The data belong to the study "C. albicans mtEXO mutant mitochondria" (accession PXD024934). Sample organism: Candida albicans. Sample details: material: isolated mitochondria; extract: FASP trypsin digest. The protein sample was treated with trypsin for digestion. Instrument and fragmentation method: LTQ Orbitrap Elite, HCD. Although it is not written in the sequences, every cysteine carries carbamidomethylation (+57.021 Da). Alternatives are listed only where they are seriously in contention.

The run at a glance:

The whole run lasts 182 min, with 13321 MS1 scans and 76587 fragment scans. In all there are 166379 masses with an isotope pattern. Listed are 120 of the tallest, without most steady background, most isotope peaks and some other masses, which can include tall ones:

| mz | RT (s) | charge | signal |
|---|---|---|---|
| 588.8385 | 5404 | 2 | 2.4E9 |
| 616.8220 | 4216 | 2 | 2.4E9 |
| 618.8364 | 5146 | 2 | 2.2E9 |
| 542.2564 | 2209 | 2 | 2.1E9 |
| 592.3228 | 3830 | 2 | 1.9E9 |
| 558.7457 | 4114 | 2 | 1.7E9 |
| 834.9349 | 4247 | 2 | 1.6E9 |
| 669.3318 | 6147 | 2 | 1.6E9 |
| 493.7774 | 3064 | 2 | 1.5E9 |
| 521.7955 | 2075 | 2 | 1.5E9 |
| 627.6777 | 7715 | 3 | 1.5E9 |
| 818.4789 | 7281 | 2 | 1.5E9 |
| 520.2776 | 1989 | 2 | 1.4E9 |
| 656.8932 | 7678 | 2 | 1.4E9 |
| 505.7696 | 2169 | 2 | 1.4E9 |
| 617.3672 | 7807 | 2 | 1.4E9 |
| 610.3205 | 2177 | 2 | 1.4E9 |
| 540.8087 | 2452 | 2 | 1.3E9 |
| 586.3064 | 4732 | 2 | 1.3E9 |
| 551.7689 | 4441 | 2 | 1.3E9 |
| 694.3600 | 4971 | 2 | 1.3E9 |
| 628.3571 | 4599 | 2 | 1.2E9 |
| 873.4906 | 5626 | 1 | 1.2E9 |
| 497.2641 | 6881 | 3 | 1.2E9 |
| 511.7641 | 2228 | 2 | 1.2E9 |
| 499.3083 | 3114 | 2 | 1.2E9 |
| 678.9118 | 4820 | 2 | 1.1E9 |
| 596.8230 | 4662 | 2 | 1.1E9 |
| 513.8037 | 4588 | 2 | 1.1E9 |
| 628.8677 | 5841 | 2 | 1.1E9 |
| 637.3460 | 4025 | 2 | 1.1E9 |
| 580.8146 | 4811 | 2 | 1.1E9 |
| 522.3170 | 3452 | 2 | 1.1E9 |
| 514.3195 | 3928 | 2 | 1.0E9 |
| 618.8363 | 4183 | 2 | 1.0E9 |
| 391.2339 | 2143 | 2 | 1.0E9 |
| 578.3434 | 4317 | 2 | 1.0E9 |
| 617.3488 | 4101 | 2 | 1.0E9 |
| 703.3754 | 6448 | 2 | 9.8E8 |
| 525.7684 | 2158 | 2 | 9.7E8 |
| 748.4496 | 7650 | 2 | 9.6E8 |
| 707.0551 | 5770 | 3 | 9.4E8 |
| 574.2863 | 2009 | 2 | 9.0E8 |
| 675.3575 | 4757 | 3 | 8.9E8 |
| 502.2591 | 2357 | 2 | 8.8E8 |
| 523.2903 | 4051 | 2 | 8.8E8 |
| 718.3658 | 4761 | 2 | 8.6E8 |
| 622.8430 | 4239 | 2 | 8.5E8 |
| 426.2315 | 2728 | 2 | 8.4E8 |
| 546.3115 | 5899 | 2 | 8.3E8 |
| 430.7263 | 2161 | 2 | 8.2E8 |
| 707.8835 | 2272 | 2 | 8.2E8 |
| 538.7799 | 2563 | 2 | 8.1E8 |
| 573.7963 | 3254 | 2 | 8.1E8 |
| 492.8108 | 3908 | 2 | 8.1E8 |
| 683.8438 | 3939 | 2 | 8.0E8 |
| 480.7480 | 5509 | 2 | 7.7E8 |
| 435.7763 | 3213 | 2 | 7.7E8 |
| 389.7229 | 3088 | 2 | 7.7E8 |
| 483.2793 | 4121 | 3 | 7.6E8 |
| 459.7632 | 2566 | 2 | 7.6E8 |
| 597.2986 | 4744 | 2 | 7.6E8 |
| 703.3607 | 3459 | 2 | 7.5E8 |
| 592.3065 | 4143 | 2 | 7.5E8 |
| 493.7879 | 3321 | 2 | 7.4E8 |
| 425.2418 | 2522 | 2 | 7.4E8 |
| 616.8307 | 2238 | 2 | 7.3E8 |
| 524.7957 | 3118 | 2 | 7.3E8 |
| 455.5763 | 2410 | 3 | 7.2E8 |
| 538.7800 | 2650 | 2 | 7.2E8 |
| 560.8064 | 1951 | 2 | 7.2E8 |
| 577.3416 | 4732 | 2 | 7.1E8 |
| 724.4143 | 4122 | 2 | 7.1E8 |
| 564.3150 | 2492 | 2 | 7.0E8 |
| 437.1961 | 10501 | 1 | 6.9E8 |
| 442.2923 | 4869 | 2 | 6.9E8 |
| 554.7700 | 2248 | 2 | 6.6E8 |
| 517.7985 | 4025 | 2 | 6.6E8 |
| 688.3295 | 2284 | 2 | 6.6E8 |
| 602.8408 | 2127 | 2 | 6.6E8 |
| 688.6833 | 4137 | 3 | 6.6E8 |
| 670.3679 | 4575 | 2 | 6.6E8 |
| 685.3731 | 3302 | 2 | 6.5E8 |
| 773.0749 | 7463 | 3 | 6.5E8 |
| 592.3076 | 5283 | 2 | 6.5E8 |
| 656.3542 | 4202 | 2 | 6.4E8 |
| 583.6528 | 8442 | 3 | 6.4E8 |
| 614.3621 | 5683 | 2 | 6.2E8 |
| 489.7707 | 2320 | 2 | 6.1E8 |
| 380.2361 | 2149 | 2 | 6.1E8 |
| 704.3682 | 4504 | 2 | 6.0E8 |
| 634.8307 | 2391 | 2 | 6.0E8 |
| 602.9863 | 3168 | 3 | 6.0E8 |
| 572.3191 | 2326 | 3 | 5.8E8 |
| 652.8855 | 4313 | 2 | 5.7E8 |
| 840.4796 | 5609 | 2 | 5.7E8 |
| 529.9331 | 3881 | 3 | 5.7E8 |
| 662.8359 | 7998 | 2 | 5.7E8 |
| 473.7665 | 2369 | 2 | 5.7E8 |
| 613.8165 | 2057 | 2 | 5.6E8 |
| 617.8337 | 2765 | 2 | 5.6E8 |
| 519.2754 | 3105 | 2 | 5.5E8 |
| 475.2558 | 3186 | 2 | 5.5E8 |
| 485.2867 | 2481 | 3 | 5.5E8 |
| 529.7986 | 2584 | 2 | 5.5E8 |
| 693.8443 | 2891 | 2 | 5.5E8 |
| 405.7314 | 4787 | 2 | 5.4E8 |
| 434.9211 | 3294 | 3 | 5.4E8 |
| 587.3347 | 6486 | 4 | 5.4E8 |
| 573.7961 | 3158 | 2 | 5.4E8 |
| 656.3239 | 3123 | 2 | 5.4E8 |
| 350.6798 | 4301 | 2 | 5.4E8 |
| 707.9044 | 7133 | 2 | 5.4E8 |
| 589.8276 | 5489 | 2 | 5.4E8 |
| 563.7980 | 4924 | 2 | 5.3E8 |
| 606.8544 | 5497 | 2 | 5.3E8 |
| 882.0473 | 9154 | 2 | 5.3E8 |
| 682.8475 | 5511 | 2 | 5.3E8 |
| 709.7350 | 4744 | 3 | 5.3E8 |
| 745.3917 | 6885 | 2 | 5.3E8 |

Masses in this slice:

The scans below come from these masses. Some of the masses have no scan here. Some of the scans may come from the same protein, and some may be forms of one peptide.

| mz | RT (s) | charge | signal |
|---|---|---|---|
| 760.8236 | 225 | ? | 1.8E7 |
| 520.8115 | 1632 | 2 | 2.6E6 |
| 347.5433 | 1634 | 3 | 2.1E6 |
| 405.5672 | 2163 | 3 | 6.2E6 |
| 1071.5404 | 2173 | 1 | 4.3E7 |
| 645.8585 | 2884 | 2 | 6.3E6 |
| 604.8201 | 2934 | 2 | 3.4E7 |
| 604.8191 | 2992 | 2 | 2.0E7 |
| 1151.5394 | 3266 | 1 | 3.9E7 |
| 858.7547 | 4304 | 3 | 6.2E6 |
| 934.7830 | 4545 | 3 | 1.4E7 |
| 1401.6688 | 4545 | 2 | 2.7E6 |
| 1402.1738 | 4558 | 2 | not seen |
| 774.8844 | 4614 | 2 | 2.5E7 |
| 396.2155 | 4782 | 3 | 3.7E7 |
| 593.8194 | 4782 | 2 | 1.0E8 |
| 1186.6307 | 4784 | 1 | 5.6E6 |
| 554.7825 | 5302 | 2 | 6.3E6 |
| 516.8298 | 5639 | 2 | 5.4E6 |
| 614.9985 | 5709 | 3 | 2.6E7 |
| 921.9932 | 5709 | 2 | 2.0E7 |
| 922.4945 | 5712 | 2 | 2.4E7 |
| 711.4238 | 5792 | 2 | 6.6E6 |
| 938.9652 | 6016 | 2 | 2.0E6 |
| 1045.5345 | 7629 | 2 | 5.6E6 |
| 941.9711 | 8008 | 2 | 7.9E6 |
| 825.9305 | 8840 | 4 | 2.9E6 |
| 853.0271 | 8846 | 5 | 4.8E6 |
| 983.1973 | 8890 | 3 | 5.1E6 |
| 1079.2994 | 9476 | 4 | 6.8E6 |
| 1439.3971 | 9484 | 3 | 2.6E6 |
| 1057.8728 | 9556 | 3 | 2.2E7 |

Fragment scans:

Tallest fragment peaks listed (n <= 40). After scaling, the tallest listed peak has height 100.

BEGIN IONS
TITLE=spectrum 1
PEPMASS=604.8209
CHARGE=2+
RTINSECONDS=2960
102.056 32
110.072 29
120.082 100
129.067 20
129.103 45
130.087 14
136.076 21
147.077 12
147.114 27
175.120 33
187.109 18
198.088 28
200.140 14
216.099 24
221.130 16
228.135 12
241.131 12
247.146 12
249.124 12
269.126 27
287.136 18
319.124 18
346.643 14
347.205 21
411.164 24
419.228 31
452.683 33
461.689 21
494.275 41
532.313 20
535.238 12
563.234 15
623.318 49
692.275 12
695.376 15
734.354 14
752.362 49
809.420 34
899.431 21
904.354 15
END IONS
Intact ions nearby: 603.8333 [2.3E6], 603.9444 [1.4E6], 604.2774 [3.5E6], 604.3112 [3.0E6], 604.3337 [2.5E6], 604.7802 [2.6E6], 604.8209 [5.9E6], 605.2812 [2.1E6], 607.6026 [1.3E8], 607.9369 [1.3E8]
Fragment assignments:
147.114,y1 +K
419.228,y4 +GNT
532.313,y5 +I
695.376,y6 +Y
809.420,y7 +N
129.067,b2 +AG
216.099,b3 +S
287.136,b4 +A
129.103,y1-18
130.087,y1-17
198.088,b3-18
269.126,b4-18
136.076,Y immonium
Top hit: AGSAINYIGNTK - very strong
From: Aconitate hydratase, mitochondrial (ACO2, A0A1D8PT27)

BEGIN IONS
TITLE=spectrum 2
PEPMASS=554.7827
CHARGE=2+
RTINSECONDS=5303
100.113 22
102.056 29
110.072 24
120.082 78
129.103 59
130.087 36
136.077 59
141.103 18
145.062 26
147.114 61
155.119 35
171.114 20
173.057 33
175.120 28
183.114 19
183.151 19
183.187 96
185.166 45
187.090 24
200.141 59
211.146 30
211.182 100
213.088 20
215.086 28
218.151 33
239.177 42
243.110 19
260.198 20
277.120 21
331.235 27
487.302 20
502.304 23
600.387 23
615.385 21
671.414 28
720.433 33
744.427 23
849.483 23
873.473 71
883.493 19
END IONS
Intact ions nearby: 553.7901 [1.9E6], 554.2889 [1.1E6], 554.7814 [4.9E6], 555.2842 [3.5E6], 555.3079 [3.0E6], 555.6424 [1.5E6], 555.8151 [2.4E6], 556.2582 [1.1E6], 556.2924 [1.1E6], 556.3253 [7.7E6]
Fragment assignments:
147.114,y1 +K
218.151,y2 +A
331.235,y3 +L
720.433,y6 +FEI
849.483,y7 +E
173.057,b2 +DG
129.103,y1-18
130.087,y1-17
200.141,y2-18
145.062,a2
102.056,E immonium
120.082,F immonium
Top hit: DGSEFEILAK - very strong
From: Aconitate hydratase, mitochondrial (ACO2, A0A1D8PT27)

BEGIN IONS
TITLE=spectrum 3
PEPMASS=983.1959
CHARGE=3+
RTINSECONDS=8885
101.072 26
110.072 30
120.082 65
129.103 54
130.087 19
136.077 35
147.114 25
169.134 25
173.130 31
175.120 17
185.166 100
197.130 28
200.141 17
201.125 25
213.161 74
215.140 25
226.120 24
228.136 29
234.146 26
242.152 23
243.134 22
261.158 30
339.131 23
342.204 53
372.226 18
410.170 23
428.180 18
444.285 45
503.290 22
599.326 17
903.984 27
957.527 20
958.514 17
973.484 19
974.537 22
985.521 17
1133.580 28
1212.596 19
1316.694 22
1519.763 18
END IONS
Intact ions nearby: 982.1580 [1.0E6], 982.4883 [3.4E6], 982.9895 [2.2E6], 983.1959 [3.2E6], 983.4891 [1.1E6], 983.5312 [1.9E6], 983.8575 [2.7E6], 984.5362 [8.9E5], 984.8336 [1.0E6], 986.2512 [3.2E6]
Fragment assignments:
147.114,y1 +K
234.146,y2 +S
444.285,y4 +PI
957.527,y9
903.984,y17(2+)
213.161,b2 +VI
342.204,b3 +E
129.103,y1-18
130.087,y1-17
185.166,a2
173.130,internal-LS-28
200.141,internal-IN-28
201.125,internal-LS
215.140,internal-IE-28
228.136,internal-IN
243.134,internal-IE
110.072,H immonium
120.082,F immonium
Top hit: VIEINLSELEPHVNGPFTPDLSTPISK as its M+1 isotope - moderate; or VIEINLSELEPHVN[Deamidated]GPFTPDLSTPISK - very weak
Either deamidation, or the instrument picked a heavier isotope.
From: Aconitate hydratase, mitochondrial (ACO2, A0A1D8PT27)

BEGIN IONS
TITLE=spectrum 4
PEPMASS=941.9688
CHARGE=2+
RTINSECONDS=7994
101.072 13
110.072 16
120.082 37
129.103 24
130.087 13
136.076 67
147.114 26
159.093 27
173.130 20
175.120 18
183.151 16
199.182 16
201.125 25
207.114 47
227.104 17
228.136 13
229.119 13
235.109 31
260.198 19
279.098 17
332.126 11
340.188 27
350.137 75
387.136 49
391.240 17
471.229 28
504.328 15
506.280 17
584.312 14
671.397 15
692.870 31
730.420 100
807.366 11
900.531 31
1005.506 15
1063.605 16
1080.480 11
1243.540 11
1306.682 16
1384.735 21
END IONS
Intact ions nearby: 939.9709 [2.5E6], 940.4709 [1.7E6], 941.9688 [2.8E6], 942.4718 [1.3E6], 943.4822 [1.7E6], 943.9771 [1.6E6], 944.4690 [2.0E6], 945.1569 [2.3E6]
Fragment assignments:
147.114,y1 +K
260.198,y2 +I
391.240,y3 +M
504.328,y4 +L
730.420,y6 +PE
900.531,y8 +GI
1306.682,y12
235.109,b2 +AY
350.137,b3 +D
129.103,y1-18
130.087,y1-17
332.126,b3-18
207.114,a2
201.125,internal-DL-28
227.104,internal-PE
228.136,internal-LN
229.119,internal-DL
279.098,internal-YD
340.188,internal-IPE
471.229,internal-PELM
584.312,internal-PELMI
136.076,Y immonium
Top hit: AYDLNGDAYGIPELMIK - very strong
From: Aconitate hydratase, mitochondrial (ACO2, A0A1D8PT27)

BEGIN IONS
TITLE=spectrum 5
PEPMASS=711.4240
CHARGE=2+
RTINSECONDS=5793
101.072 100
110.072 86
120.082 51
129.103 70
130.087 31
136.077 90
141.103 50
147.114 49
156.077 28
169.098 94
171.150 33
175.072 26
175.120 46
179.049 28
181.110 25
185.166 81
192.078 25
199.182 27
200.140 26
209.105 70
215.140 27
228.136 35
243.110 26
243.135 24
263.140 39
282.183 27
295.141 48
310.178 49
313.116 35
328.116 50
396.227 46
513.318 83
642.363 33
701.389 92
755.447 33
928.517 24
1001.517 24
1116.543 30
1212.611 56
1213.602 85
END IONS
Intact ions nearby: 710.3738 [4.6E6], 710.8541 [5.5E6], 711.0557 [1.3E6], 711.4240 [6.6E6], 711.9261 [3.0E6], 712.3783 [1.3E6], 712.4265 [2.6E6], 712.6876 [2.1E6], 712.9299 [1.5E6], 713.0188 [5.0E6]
Fragment assignments:
147.114,y1 +K
701.389,y6
928.517,y8 +NI
129.103,y1-18
130.087,y1-17
185.166,a2
101.072,Q immonium
Top hit: LVPALNIPDQTIK - strong
From: Acetylornithine aminotransferase, mitochondrial (ARG8, A0A1D8PM83)

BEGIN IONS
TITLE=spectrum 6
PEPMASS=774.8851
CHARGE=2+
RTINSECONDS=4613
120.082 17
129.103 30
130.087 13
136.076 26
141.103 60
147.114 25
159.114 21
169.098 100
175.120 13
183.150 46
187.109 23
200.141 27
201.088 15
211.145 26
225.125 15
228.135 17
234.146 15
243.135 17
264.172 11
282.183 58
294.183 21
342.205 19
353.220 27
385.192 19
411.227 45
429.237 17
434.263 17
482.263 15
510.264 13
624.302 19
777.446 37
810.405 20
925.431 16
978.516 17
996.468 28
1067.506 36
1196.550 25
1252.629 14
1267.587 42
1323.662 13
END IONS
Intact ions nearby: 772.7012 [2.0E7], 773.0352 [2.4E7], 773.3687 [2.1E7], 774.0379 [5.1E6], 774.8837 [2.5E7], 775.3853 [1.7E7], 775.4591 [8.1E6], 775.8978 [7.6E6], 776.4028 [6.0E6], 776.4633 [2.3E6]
Fragment assignments:
147.114,y1 +K
294.183,y2 +F
510.264,y4 +SE
624.302,y5 +N
810.405,y7 +SV
925.431,y8 +D
996.468,y9 +A
1067.506,y10 +A
1196.550,y11 +E
1267.587,y12 +A
169.098,b2 +AP
282.183,b3 +I
353.220,b4 +A
482.263,b5 +E
129.103,y1-18
130.087,y1-17
264.172,b3-18
141.103,a2
159.114,internal-SV-28
183.150,internal-PI-28
187.109,internal-SV
201.088,internal-AE
211.145,internal-PI
411.227,internal-PIAE
120.082,F immonium
Top hit: APIAEAADSVNSEFK - very strong
From: Aconitate hydratase, mitochondrial (ACO2, A0A1D8PT27)

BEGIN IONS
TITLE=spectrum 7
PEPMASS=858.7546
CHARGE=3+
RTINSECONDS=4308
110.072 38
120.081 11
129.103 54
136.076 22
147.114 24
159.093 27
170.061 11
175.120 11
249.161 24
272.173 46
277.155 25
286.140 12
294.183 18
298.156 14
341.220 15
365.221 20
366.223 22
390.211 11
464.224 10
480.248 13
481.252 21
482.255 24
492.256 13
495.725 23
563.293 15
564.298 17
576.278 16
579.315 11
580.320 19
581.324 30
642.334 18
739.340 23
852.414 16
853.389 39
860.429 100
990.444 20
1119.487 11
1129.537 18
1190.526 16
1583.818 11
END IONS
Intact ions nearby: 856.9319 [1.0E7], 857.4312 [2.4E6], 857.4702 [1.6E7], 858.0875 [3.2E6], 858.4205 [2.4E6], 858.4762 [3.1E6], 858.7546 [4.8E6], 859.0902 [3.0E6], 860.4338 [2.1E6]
Fragment assignments:
175.120,y1 +R
390.211,y4 +GSA
576.278,y6 +GE
739.340,y7 +Y
853.389,y8 +N
990.444,y9 +H
495.725,y9(2+)
1119.487,y10 +E
1190.526,y11 +A
1129.537,y20(2+)
642.334,b10(2+)
298.156,b2-17
852.414,precursor-17(3+)
110.072,H immonium
136.076,Y immonium
159.093,W immonium
Top hit: WKDESRPWVVVAEHNYGEGSAR as its M+2 isotope - strong
From: Aconitate hydratase, mitochondrial (ACO2, A0A1D8PT27)

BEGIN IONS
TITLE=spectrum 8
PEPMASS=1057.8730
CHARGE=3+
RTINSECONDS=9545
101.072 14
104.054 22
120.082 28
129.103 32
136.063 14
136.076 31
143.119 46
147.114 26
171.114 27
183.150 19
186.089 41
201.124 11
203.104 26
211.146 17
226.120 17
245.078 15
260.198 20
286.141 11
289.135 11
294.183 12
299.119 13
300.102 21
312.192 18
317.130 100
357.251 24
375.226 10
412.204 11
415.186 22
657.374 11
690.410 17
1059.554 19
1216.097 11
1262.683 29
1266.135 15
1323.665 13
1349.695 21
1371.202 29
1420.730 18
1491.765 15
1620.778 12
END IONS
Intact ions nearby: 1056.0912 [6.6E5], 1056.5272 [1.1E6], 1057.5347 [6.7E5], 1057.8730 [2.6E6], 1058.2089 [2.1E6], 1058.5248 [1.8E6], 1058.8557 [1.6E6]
Fragment assignments:
147.114,y1 +K
260.198,y2 +L
375.226,y3 +D
690.410,y6 +TTI
1262.683,y12
1266.135,y23(2+)
1371.202,y25(2+) +PL
186.089,b2 +QG
317.130,b3 +M
129.103,y1-18
299.119,b3-18
300.102,b3-17
412.204,b4-18
101.072,a1
289.135,a3
183.150,internal-LP-28
201.124,internal-IS
203.104,internal-TT
211.146,internal-LP
245.078,internal-DE
286.141,internal-GDL
294.183,internal-PLT-18
312.192,internal-PLT
104.054,M immonium
120.082,F immonium
136.076,Y immonium
Top hit: QGMLPLTFADEADYDKISSGDLLTTIDLK as its M+1 isotope - strong
From: Aconitate hydratase, mitochondrial (ACO2, A0A1D8PT27)

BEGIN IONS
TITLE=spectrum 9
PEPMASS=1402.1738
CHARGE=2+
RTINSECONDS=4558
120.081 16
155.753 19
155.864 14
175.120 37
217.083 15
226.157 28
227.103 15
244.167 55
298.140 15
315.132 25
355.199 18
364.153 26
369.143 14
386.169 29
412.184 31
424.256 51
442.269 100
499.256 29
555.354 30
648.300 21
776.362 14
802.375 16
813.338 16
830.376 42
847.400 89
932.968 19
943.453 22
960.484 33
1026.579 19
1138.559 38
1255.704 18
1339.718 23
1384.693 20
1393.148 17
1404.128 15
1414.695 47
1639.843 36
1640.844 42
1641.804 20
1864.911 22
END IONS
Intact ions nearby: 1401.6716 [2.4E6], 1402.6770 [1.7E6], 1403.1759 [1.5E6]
Fragment assignments:
175.120,y1 +R
648.300,y6
960.484,y9 +VNV
1414.695,y13
1639.843,y15 +PK
932.968,y17(2+) +PQ
1138.559,y21(2+)
217.083,b2 +SE
364.153,b3 +F
943.453,y9-17
1393.148,precursor-17(2+)
298.140,internal-PEA
315.132,internal-EAN
355.199,internal-KPE
412.184,internal-PEAN
120.081,F immonium
1640.844,y15 M+1
Top hit: SEFYPEANPQPKPEVEVNVSPSSDR as its M+1 isotope - strong
From: Aconitate hydratase, mitochondrial (ACO2, A0A1D8PT27)

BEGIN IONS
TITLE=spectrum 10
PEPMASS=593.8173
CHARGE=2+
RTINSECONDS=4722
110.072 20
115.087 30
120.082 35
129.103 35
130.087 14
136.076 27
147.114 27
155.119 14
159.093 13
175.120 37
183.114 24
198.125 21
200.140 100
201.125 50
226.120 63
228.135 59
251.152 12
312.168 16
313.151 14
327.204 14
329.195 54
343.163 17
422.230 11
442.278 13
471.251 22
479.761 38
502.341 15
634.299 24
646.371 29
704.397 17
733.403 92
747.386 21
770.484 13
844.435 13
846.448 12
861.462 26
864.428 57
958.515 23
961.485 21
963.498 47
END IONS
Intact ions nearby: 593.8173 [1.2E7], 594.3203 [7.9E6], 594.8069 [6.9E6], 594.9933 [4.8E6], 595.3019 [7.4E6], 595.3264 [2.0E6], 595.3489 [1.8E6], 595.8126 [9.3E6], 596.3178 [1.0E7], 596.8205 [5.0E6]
Fragment assignments:
175.120,y1 +R
329.195,y3 +PG
442.278,y4 +I
646.371,y6 +GF
733.403,y7 +S
861.462,y8 +Q
958.515,y9 +P
479.761,y9(2+)
312.168,y3-17
844.435,y8-17
422.230,y8-18(2+)
471.251,y9-17(2+)
201.125,a2
313.151,internal-PQS
120.082,F immonium
Top hit: DLPQSGFIPGR - very strong
From: Aconitate hydratase, mitochondrial (ACO2, A0A1D8PT27)
Apparently also in the isolation window: NLDVLGSPMSR/2 at m/z 594.81, with b2 228.135, b3 343.163, y6 634.299, y7 747.386, y9 961.485

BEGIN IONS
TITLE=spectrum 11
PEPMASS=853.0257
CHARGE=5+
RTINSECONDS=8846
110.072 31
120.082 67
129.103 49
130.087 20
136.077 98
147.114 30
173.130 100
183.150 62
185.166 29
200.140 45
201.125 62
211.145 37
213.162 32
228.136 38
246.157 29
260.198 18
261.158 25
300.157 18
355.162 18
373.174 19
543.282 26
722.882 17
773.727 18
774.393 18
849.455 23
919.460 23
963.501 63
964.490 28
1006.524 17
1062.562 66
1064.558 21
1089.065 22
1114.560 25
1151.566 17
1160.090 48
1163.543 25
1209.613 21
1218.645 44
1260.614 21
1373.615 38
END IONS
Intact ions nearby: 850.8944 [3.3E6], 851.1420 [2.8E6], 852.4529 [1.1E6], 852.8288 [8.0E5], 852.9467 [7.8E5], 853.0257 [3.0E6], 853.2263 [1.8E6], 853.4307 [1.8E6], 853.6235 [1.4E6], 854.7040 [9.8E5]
Fragment assignments:
147.114,y1 +K
261.158,y2 +N
774.393,y13(2+)
1006.524,y17(2+)
1160.090,y20(2+) +GSY
773.727,y20(3+)
1209.613,y21(2+) +V
201.125,b2 +SL
1373.615,b14
129.103,y1-18
130.087,y1-17
373.174,y3-17
300.157,y5-18(2+)
1151.566,y20-17(2+)
173.130,a2
183.150,internal-PL-28
185.166,internal-IV-28
200.140,internal-LN-28
211.145,internal-PL
213.162,internal-IV
228.136,internal-LN
110.072,H immonium
120.082,F immonium
136.077,Y immonium
Top hit: SLNVGDHGTTYGGNPLASTVGSYIVDHIGDKEFLQQVENK as its M+1 isotope - weak
From: Acetylornithine aminotransferase, mitochondrial (ARG8, A0A1D8PM83), if the peptide is right

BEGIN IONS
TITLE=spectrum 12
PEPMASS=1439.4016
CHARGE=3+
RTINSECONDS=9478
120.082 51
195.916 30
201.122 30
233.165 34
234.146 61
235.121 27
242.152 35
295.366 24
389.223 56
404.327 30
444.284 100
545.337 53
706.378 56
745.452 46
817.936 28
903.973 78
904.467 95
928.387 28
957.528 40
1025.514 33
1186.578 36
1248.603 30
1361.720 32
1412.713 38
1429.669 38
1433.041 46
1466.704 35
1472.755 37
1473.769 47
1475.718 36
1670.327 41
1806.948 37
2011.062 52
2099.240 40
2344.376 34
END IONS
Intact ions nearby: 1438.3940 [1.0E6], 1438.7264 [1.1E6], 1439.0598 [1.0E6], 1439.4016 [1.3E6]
Fragment assignments:
234.146,y2 +SK
444.284,y4 +PI
545.337,y5 +T
745.452,y7 +LS
957.528,y9 +PD
1473.769,y14
1806.948,y17 +PHV
903.973,y17(2+)
389.223,b3 +FLQ
1466.704,b13
1670.327,b30-17(2+)
233.165,a2
235.121,internal-PH
242.152,internal-LQ
120.082,F immonium
904.467,y17(2+) M+1
Top hit: FLQADEGAEYDKVIEINLSELEPHVNGPFTPDLSTPISK as its M+3 isotope - weak; or FLQADEGAEYDKVIEIN[Deamidated]LSELEPHVNGPFTPDLSTPISK as its M+2 isotope - very weak
Either deamidation, or the instrument picked a heavier isotope.
From: Aconitate hydratase, mitochondrial (ACO2, A0A1D8PT27), if the peptide is right

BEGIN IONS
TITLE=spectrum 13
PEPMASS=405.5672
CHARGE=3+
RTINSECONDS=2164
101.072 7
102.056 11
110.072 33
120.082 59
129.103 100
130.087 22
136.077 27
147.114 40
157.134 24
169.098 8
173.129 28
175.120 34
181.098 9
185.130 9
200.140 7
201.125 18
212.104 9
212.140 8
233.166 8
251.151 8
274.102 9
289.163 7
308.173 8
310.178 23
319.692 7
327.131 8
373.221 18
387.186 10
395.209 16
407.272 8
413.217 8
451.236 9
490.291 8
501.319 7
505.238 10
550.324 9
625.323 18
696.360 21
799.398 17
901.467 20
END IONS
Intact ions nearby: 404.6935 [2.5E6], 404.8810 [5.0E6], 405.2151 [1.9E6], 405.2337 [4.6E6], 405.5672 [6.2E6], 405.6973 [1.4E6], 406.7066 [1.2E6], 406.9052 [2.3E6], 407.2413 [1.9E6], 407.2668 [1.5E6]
Fragment assignments:
147.114,y1 +K
901.467,y8
451.236,y8(2+)
185.130,b2 +IA
129.103,y1-18
130.087,y1-17
157.134,a2
102.056,E immonium
Top hit: IAKPNDIESVK as its M+1 isotope - moderate
From: Acetylornithine aminotransferase, mitochondrial (ARG8, A0A1D8PM83), if the peptide is right

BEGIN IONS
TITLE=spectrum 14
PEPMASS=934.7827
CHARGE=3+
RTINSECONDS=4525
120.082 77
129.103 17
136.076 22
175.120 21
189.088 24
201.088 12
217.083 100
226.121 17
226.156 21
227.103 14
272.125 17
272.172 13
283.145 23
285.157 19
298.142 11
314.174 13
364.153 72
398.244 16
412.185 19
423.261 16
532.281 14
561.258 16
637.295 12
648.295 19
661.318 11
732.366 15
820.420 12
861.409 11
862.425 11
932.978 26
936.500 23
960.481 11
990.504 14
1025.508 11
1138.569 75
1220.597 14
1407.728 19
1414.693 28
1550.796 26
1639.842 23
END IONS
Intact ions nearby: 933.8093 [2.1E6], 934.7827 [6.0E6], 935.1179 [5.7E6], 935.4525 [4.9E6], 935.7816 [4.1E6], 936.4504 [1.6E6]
Fragment assignments:
175.120,y1 +R
648.295,y6
861.409,y8 +NV
960.481,y9 +V
1414.693,y13
1639.842,y15 +PK
820.420,y15(2+)
932.978,y17(2+) +PQ
1025.508,y19(2+) +AN
1138.569,y21(2+) +PE
217.083,b2 +SE
364.153,b3 +F
189.088,a2
201.088,internal-EA
226.121,internal-PQ
226.156,internal-PK
227.103,internal-PE
272.125,internal-SPS
298.142,internal-PEA
412.185,internal-PEAN
637.295,internal-PEANPQ
120.082,F immonium
136.076,Y immonium
Top hit: SEFYPEANPQPKPEVEVNVSPSSDR - very strong
From: Aconitate hydratase, mitochondrial (ACO2, A0A1D8PT27)

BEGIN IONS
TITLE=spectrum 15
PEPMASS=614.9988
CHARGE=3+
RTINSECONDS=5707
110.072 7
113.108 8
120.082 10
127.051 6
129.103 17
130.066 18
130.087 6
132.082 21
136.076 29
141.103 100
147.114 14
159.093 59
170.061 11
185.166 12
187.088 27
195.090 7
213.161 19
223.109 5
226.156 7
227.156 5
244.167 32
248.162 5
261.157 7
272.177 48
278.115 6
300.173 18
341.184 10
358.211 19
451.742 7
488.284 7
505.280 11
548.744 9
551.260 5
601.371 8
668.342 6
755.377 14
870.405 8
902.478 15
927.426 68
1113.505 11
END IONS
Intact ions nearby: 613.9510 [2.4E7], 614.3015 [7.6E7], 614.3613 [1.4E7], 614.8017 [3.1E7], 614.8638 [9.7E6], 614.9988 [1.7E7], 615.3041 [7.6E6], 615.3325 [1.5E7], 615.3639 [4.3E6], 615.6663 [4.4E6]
Fragment assignments:
147.114,y1 +K
261.157,y2 +N
488.284,y5 +GAV
601.371,y6 +I
195.090,b2 +GH
551.260,b5 +LEN
129.103,y1-18
130.087,y1-17
110.072,H immonium
136.076,Y immonium
Top hit: GHLENISYNTLIGAVNK - strong
From: Aconitate hydratase, mitochondrial (ACO2, A0A1D8PT27)

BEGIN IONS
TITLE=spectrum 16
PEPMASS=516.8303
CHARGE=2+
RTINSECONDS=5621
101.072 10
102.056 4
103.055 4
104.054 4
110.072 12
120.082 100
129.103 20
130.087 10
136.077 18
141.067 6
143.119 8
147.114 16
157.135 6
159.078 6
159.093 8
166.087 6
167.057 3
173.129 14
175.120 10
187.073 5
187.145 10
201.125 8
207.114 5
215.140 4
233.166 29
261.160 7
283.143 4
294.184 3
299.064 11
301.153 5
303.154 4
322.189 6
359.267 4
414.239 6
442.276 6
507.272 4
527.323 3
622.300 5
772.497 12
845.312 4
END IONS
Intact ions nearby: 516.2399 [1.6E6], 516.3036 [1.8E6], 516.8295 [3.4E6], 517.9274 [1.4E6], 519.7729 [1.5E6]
Fragment assignments:
147.114,y1 +K
359.267,y3 +LV
772.497,y8
261.160,b2 +FL
129.103,y1-18
130.087,y1-17
233.166,a2
301.153,internal-GGSV
120.082,F immonium
Top hit: FLGGSVILVK - strong
From: Aconitate hydratase, mitochondrial (ACO2, A0A1D8PT27)

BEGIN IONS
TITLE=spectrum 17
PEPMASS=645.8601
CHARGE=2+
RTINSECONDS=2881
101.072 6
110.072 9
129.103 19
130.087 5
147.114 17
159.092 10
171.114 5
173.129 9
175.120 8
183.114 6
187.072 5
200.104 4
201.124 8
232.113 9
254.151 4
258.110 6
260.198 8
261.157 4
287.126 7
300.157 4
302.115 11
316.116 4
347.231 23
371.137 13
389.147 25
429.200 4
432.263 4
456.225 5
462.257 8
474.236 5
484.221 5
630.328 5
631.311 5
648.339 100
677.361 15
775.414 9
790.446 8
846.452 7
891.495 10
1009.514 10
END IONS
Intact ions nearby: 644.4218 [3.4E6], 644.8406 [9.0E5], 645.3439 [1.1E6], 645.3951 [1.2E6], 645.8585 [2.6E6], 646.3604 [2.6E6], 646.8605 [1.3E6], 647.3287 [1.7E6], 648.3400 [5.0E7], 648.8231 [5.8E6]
Fragment assignments:
175.120,y1 +R
790.446,y7
201.124,b2 +IS
183.114,b2-18
254.151,b3-18
173.129,a2
101.072,Q immonium
Top hit: ISATQTVSTLNR - moderate
From: Ubiquitin-like protein ATG12 (ATG12, Q5AKU4), if the peptide is right

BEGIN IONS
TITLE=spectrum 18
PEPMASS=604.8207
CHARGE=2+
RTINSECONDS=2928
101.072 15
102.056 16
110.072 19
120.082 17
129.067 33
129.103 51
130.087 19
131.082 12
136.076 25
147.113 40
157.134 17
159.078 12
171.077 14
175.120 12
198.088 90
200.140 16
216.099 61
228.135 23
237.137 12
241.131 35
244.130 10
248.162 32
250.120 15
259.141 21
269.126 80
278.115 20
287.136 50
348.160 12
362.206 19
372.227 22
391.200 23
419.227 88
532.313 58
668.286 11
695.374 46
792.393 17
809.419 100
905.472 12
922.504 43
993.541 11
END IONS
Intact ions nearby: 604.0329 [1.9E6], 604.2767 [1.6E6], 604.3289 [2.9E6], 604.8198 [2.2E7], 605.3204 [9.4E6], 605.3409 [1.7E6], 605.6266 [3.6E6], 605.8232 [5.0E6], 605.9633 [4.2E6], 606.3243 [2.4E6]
Same precursor as scan 1. Recurring here: scan 1's b2, b3, b4, y1, y4, y5, y6 and y7.
Fragment assignments:
147.113,y1 +K
248.162,y2 +T
362.206,y3 +N
419.227,y4 +G
532.313,y5 +I
695.374,y6 +Y
809.419,y7 +N
922.504,y8 +I
993.541,y9 +A
129.067,b2 +AG
216.099,b3 +S
287.136,b4 +A
129.103,y1-18
130.087,y1-17
792.393,y7-17
905.472,y8-17
198.088,b3-18
269.126,b4-18
101.072,a2
259.141,a4
131.082,internal-SA-28
159.078,internal-SA
200.140,internal-IN-28
228.135,internal-IN
250.120,internal-NY-28
278.115,internal-NY
391.200,internal-INY
136.076,Y immonium
Top hit: AGSAINYIGNTK - very strong
From: Aconitate hydratase, mitochondrial (ACO2, A0A1D8PT27)

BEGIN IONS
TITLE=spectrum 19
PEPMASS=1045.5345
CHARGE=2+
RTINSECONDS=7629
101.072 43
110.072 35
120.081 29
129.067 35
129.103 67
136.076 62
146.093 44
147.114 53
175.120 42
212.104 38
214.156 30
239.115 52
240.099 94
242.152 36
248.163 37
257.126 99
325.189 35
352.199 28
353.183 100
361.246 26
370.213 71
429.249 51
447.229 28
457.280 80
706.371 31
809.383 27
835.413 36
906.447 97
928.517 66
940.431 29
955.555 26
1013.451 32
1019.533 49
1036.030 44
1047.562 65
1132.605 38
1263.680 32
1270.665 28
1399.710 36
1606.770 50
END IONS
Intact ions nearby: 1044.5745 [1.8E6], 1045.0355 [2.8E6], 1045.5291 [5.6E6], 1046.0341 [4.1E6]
Fragment assignments:
147.114,y1 +K
248.163,y2 +T
361.246,y3 +L
706.371,y6 +SEE
835.413,y7 +E
906.447,y8 +A
1019.533,y9 +I
1132.605,y10 +L
1606.770,y14
257.126,b2 +QQ
370.213,b3 +L
129.103,y1-18
239.115,b2-18
240.099,b2-17
352.199,b3-18
353.183,b3-17
809.383,b7-17
940.431,b8-17
101.072,a1
1036.030,precursor-18(2+)
214.156,internal-QL-28
242.152,internal-QL
Top hit: QQLIDNNMLIAESEELTK as its M+1 isotope - strong
From: Pyrimidine-specific carbamoyl phosphate synthase-aspartate carbamoyl transferase (URA2, A0A1D8PTD1)

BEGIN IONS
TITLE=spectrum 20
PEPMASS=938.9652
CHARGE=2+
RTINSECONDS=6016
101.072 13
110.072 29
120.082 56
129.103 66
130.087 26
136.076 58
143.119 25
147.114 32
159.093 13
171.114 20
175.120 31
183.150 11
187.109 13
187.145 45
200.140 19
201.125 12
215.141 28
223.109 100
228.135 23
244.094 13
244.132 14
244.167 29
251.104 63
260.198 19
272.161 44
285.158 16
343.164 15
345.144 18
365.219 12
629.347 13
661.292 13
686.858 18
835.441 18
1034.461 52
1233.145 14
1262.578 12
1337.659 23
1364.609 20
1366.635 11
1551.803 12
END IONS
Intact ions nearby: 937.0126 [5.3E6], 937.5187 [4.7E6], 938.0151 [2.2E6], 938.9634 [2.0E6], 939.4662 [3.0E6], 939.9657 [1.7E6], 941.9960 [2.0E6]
Fragment assignments:
147.114,y1 +K
661.292,y6
1034.461,y9 +PEF
1262.578,y11 +DL
215.141,b2 +TI
272.161,b3 +G
129.103,y1-18
130.087,y1-17
187.109,y2-17
187.145,a2
244.167,a3
345.144,internal-TQD
101.072,Q immonium
120.082,F immonium
Top hit: TIGITQDLPEFNNNDGK as its M+1 isotope - strong
From: Folylpolyglutamate synthase (MET7, Q9Y893)

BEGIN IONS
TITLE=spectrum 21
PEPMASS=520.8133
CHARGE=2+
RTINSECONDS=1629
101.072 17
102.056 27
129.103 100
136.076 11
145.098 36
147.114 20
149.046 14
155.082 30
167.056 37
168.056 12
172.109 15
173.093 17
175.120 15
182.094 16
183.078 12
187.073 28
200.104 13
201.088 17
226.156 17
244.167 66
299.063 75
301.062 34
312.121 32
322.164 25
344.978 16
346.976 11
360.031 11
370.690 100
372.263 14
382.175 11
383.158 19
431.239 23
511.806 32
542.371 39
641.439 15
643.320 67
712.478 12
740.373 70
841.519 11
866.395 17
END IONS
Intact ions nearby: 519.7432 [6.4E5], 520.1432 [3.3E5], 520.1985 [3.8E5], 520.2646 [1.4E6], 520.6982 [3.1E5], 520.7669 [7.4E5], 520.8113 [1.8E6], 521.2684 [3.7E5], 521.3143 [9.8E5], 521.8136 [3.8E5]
Fragment assignments:
147.114,y1 +K
244.167,y2 +P
372.263,y3 +K
542.371,y5 +GL
641.439,y6 +V
712.478,y7 +A
841.519,y8 +E
200.104,b2 +QA
129.103,y1-18
226.156,y2-18
182.094,b2-18
183.078,b2-17
312.121,b3-17
382.175,b4-18
383.158,b4-17
101.072,a1
172.109,a2
511.806,precursor-18(2+)
102.056,E immonium
Top hit: QAEAVGLKPK - very strong
From: Aconitate hydratase, mitochondrial (ACO2, A0A1D8PT27)

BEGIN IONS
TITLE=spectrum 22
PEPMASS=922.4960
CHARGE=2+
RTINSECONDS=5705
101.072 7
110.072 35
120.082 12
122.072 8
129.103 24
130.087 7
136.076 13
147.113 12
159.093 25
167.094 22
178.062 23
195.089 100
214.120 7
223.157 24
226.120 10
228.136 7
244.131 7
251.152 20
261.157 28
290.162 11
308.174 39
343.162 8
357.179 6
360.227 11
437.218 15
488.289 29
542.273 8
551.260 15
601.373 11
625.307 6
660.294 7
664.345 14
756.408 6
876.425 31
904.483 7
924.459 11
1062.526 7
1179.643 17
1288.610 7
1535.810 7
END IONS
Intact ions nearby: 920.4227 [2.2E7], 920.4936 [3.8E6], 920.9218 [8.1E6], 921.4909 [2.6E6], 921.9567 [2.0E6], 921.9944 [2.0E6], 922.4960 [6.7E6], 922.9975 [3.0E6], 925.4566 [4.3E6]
Fragment assignments:
147.113,y1 +K
261.157,y2 +N
360.227,y3 +V
488.289,y5 +GA
601.373,y6 +I
1179.643,y11
1535.810,y14 +ENI
195.089,b2 +GH
308.174,b3 +L
437.218,b4 +E
551.260,b5 +N
664.345,b6 +I
129.103,y1-18
130.087,y1-17
244.131,y2-17
290.162,b3-18
167.094,a2
214.120,internal-VN
223.157,internal-HL-28
228.136,internal-NI
251.152,internal-HL
357.179,internal-LEN
110.072,H immonium
136.076,Y immonium
Top hit: GHLENISYNTLIGAVNK as its M+1 isotope - very strong
From: Aconitate hydratase, mitochondrial (ACO2, A0A1D8PT27)

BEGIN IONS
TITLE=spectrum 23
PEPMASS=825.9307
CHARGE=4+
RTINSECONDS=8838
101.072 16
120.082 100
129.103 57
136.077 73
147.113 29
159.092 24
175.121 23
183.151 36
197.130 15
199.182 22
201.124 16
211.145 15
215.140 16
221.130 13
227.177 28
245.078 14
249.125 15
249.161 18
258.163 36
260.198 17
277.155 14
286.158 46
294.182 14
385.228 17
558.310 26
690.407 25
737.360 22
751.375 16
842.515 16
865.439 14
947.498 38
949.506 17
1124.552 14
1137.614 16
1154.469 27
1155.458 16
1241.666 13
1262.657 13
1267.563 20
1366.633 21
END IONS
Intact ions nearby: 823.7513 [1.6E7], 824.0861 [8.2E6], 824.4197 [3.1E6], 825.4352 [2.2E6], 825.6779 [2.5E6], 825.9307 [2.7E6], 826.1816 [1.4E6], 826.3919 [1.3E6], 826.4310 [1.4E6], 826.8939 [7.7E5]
Fragment assignments:
147.113,y1 +K
260.198,y2 +L
690.407,y6
558.310,b5
129.103,y1-18
101.072,Q immonium
120.082,F immonium
136.077,Y immonium
Top hit: KQGMLPLTFADEADYDKISSGDLLTTIDLK as its M+2 isotope - weak
From: Aconitate hydratase, mitochondrial (ACO2, A0A1D8PT27), if the peptide is right

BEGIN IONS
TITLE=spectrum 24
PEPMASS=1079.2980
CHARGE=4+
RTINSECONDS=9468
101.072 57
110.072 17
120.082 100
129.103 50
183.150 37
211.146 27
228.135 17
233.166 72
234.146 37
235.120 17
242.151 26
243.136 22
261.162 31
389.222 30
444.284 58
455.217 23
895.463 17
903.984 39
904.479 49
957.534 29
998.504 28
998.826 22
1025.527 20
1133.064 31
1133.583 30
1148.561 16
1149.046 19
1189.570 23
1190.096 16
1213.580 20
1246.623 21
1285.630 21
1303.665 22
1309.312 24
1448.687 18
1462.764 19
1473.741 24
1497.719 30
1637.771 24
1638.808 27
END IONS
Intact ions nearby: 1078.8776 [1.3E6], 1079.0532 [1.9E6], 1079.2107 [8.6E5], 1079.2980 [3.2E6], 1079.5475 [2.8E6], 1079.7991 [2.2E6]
Fragment assignments:
234.146,y2 +SK
444.284,y4 +PI
957.534,y9
904.479,y17(2+)
1025.527,y19(2+) +LE
1133.583,y21(2+) +SE
1190.096,y22(2+) +L
1303.665,y24(2+) +IN
1285.630,y35(3+)
1309.312,y36(3+) +A
261.162,b2 +FL
389.222,b3 +Q
1133.064,b20(2+)
1189.570,b21(2+) +L
129.103,y1-18
895.463,y17-18(2+)
1448.687,b13-18
1497.719,b27-18(2+)
233.166,a2
183.150,internal-PI-28
211.146,internal-PI
228.135,internal-IN
235.120,internal-PH
242.151,internal-LQ
243.136,internal-IE
101.072,Q immonium
110.072,H immonium
120.082,F immonium
Top hit: FLQADEGAEYDKVIEINLSELEPHVN[Deamidated]GPFTPDLSTPISK - moderate; or FLQADEGAEYDKVIEINLSELEPHVNGPFTPDLSTPISK as its M+1 isotope - very weak
Either deamidation, or the instrument picked a heavier isotope.
From: Aconitate hydratase, mitochondrial (ACO2, A0A1D8PT27), if the peptide is right

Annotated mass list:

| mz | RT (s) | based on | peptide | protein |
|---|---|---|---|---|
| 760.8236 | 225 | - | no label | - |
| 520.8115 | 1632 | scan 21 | QAEAVGLKPK | ACO2 |
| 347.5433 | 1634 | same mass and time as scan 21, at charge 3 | QAEAVGLKPK | ACO2 |
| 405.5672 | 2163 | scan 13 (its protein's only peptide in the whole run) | IAKPNDIESVK as its M+1 isotope (uncertain) | ARG8, if the peptide is right (rests on one peptide) |
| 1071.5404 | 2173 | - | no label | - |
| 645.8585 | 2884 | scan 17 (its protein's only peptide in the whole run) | ISATQTVSTLNR (uncertain) | ATG12, if the peptide is right (rests on one peptide) |
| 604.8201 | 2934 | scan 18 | AGSAINYIGNTK | ACO2 |
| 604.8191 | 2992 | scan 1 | AGSAINYIGNTK | ACO2 |
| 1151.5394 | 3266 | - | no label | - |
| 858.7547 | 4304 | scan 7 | WKDESRPWVVVAEHNYGEGSAR as its M+2 isotope | ACO2 |
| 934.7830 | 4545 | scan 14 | SEFYPEANPQPKPEVEVNVSPSSDR | ACO2 |
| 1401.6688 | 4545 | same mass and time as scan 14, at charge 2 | SEFYPEANPQPKPEVEVNVSPSSDR | ACO2 |
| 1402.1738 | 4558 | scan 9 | SEFYPEANPQPKPEVEVNVSPSSDR as its M+1 isotope | ACO2 |
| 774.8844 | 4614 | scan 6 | APIAEAADSVNSEFK | ACO2 |
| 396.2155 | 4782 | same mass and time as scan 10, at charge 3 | DLPQSGFIPGR | ACO2 |
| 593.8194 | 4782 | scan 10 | DLPQSGFIPGR | ACO2 |
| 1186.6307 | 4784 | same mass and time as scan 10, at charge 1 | DLPQSGFIPGR | ACO2 |
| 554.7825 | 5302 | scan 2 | DGSEFEILAK | ACO2 |
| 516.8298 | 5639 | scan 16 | FLGGSVILVK | ACO2 |
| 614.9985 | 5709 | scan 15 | GHLENISYNTLIGAVNK | ACO2 |
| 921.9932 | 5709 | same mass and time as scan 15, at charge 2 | GHLENISYNTLIGAVNK | ACO2 |
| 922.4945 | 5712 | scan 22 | GHLENISYNTLIGAVNK as its M+1 isotope | ACO2 |
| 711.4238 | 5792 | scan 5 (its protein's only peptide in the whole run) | LVPALNIPDQTIK | ARG8 (rests on one peptide) |
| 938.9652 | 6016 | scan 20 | TIGITQDLPEFNNNDGK as its M+1 isotope | MET7 |
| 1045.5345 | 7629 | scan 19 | QQLIDNNMLIAESEELTK as its M+1 isotope | URA2 |
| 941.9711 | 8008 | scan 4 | AYDLNGDAYGIPELMIK | ACO2 |
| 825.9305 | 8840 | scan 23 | KQGMLPLTFADEADYDKISSGDLLTTIDLK as its M+2 isotope (uncertain) | ACO2, if the peptide is right |
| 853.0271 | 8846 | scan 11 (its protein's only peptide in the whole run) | SLNVGDHGTTYGGNPLASTVGSYIVDHIGDKEFLQQVENK as its M+1 isotope (uncertain) | ARG8, if the peptide is right (rests on one peptide) |
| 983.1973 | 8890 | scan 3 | VIEINLSELEPHVNGPFTPDLSTPISK as its M+1 isotope (uncertain) | ACO2 |
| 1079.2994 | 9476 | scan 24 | FLQADEGAEYDKVIEINLSELEPHVN[Deamidated]GPFTPDLSTPISK (uncertain) | ACO2, if the peptide is right |
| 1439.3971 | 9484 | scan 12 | FLQADEGAEYDKVIEINLSELEPHVNGPFTPDLSTPISK as its M+3 isotope (only a guess) | ACO2, if the peptide is right |
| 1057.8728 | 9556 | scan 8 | QGMLPLTFADEADYDKISSGDLLTTIDLK as its M+1 isotope | ACO2 |

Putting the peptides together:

- Scans 1, 2, 3, 4, 6, 7, 8, 9, 10, 14, 15, 16, 18, 21 and 22: 12 peptides of Aconitate hydratase, mitochondrial (ACO2, A0A1D8PT27). These scans cover residues 312-326, 339-365, 404-413, 535-570, 613-629, 637-675, 684-693, 706-734, 755-764 and 777-788 of its 791 residues. Scans 12, 23 and 24 may belong here too.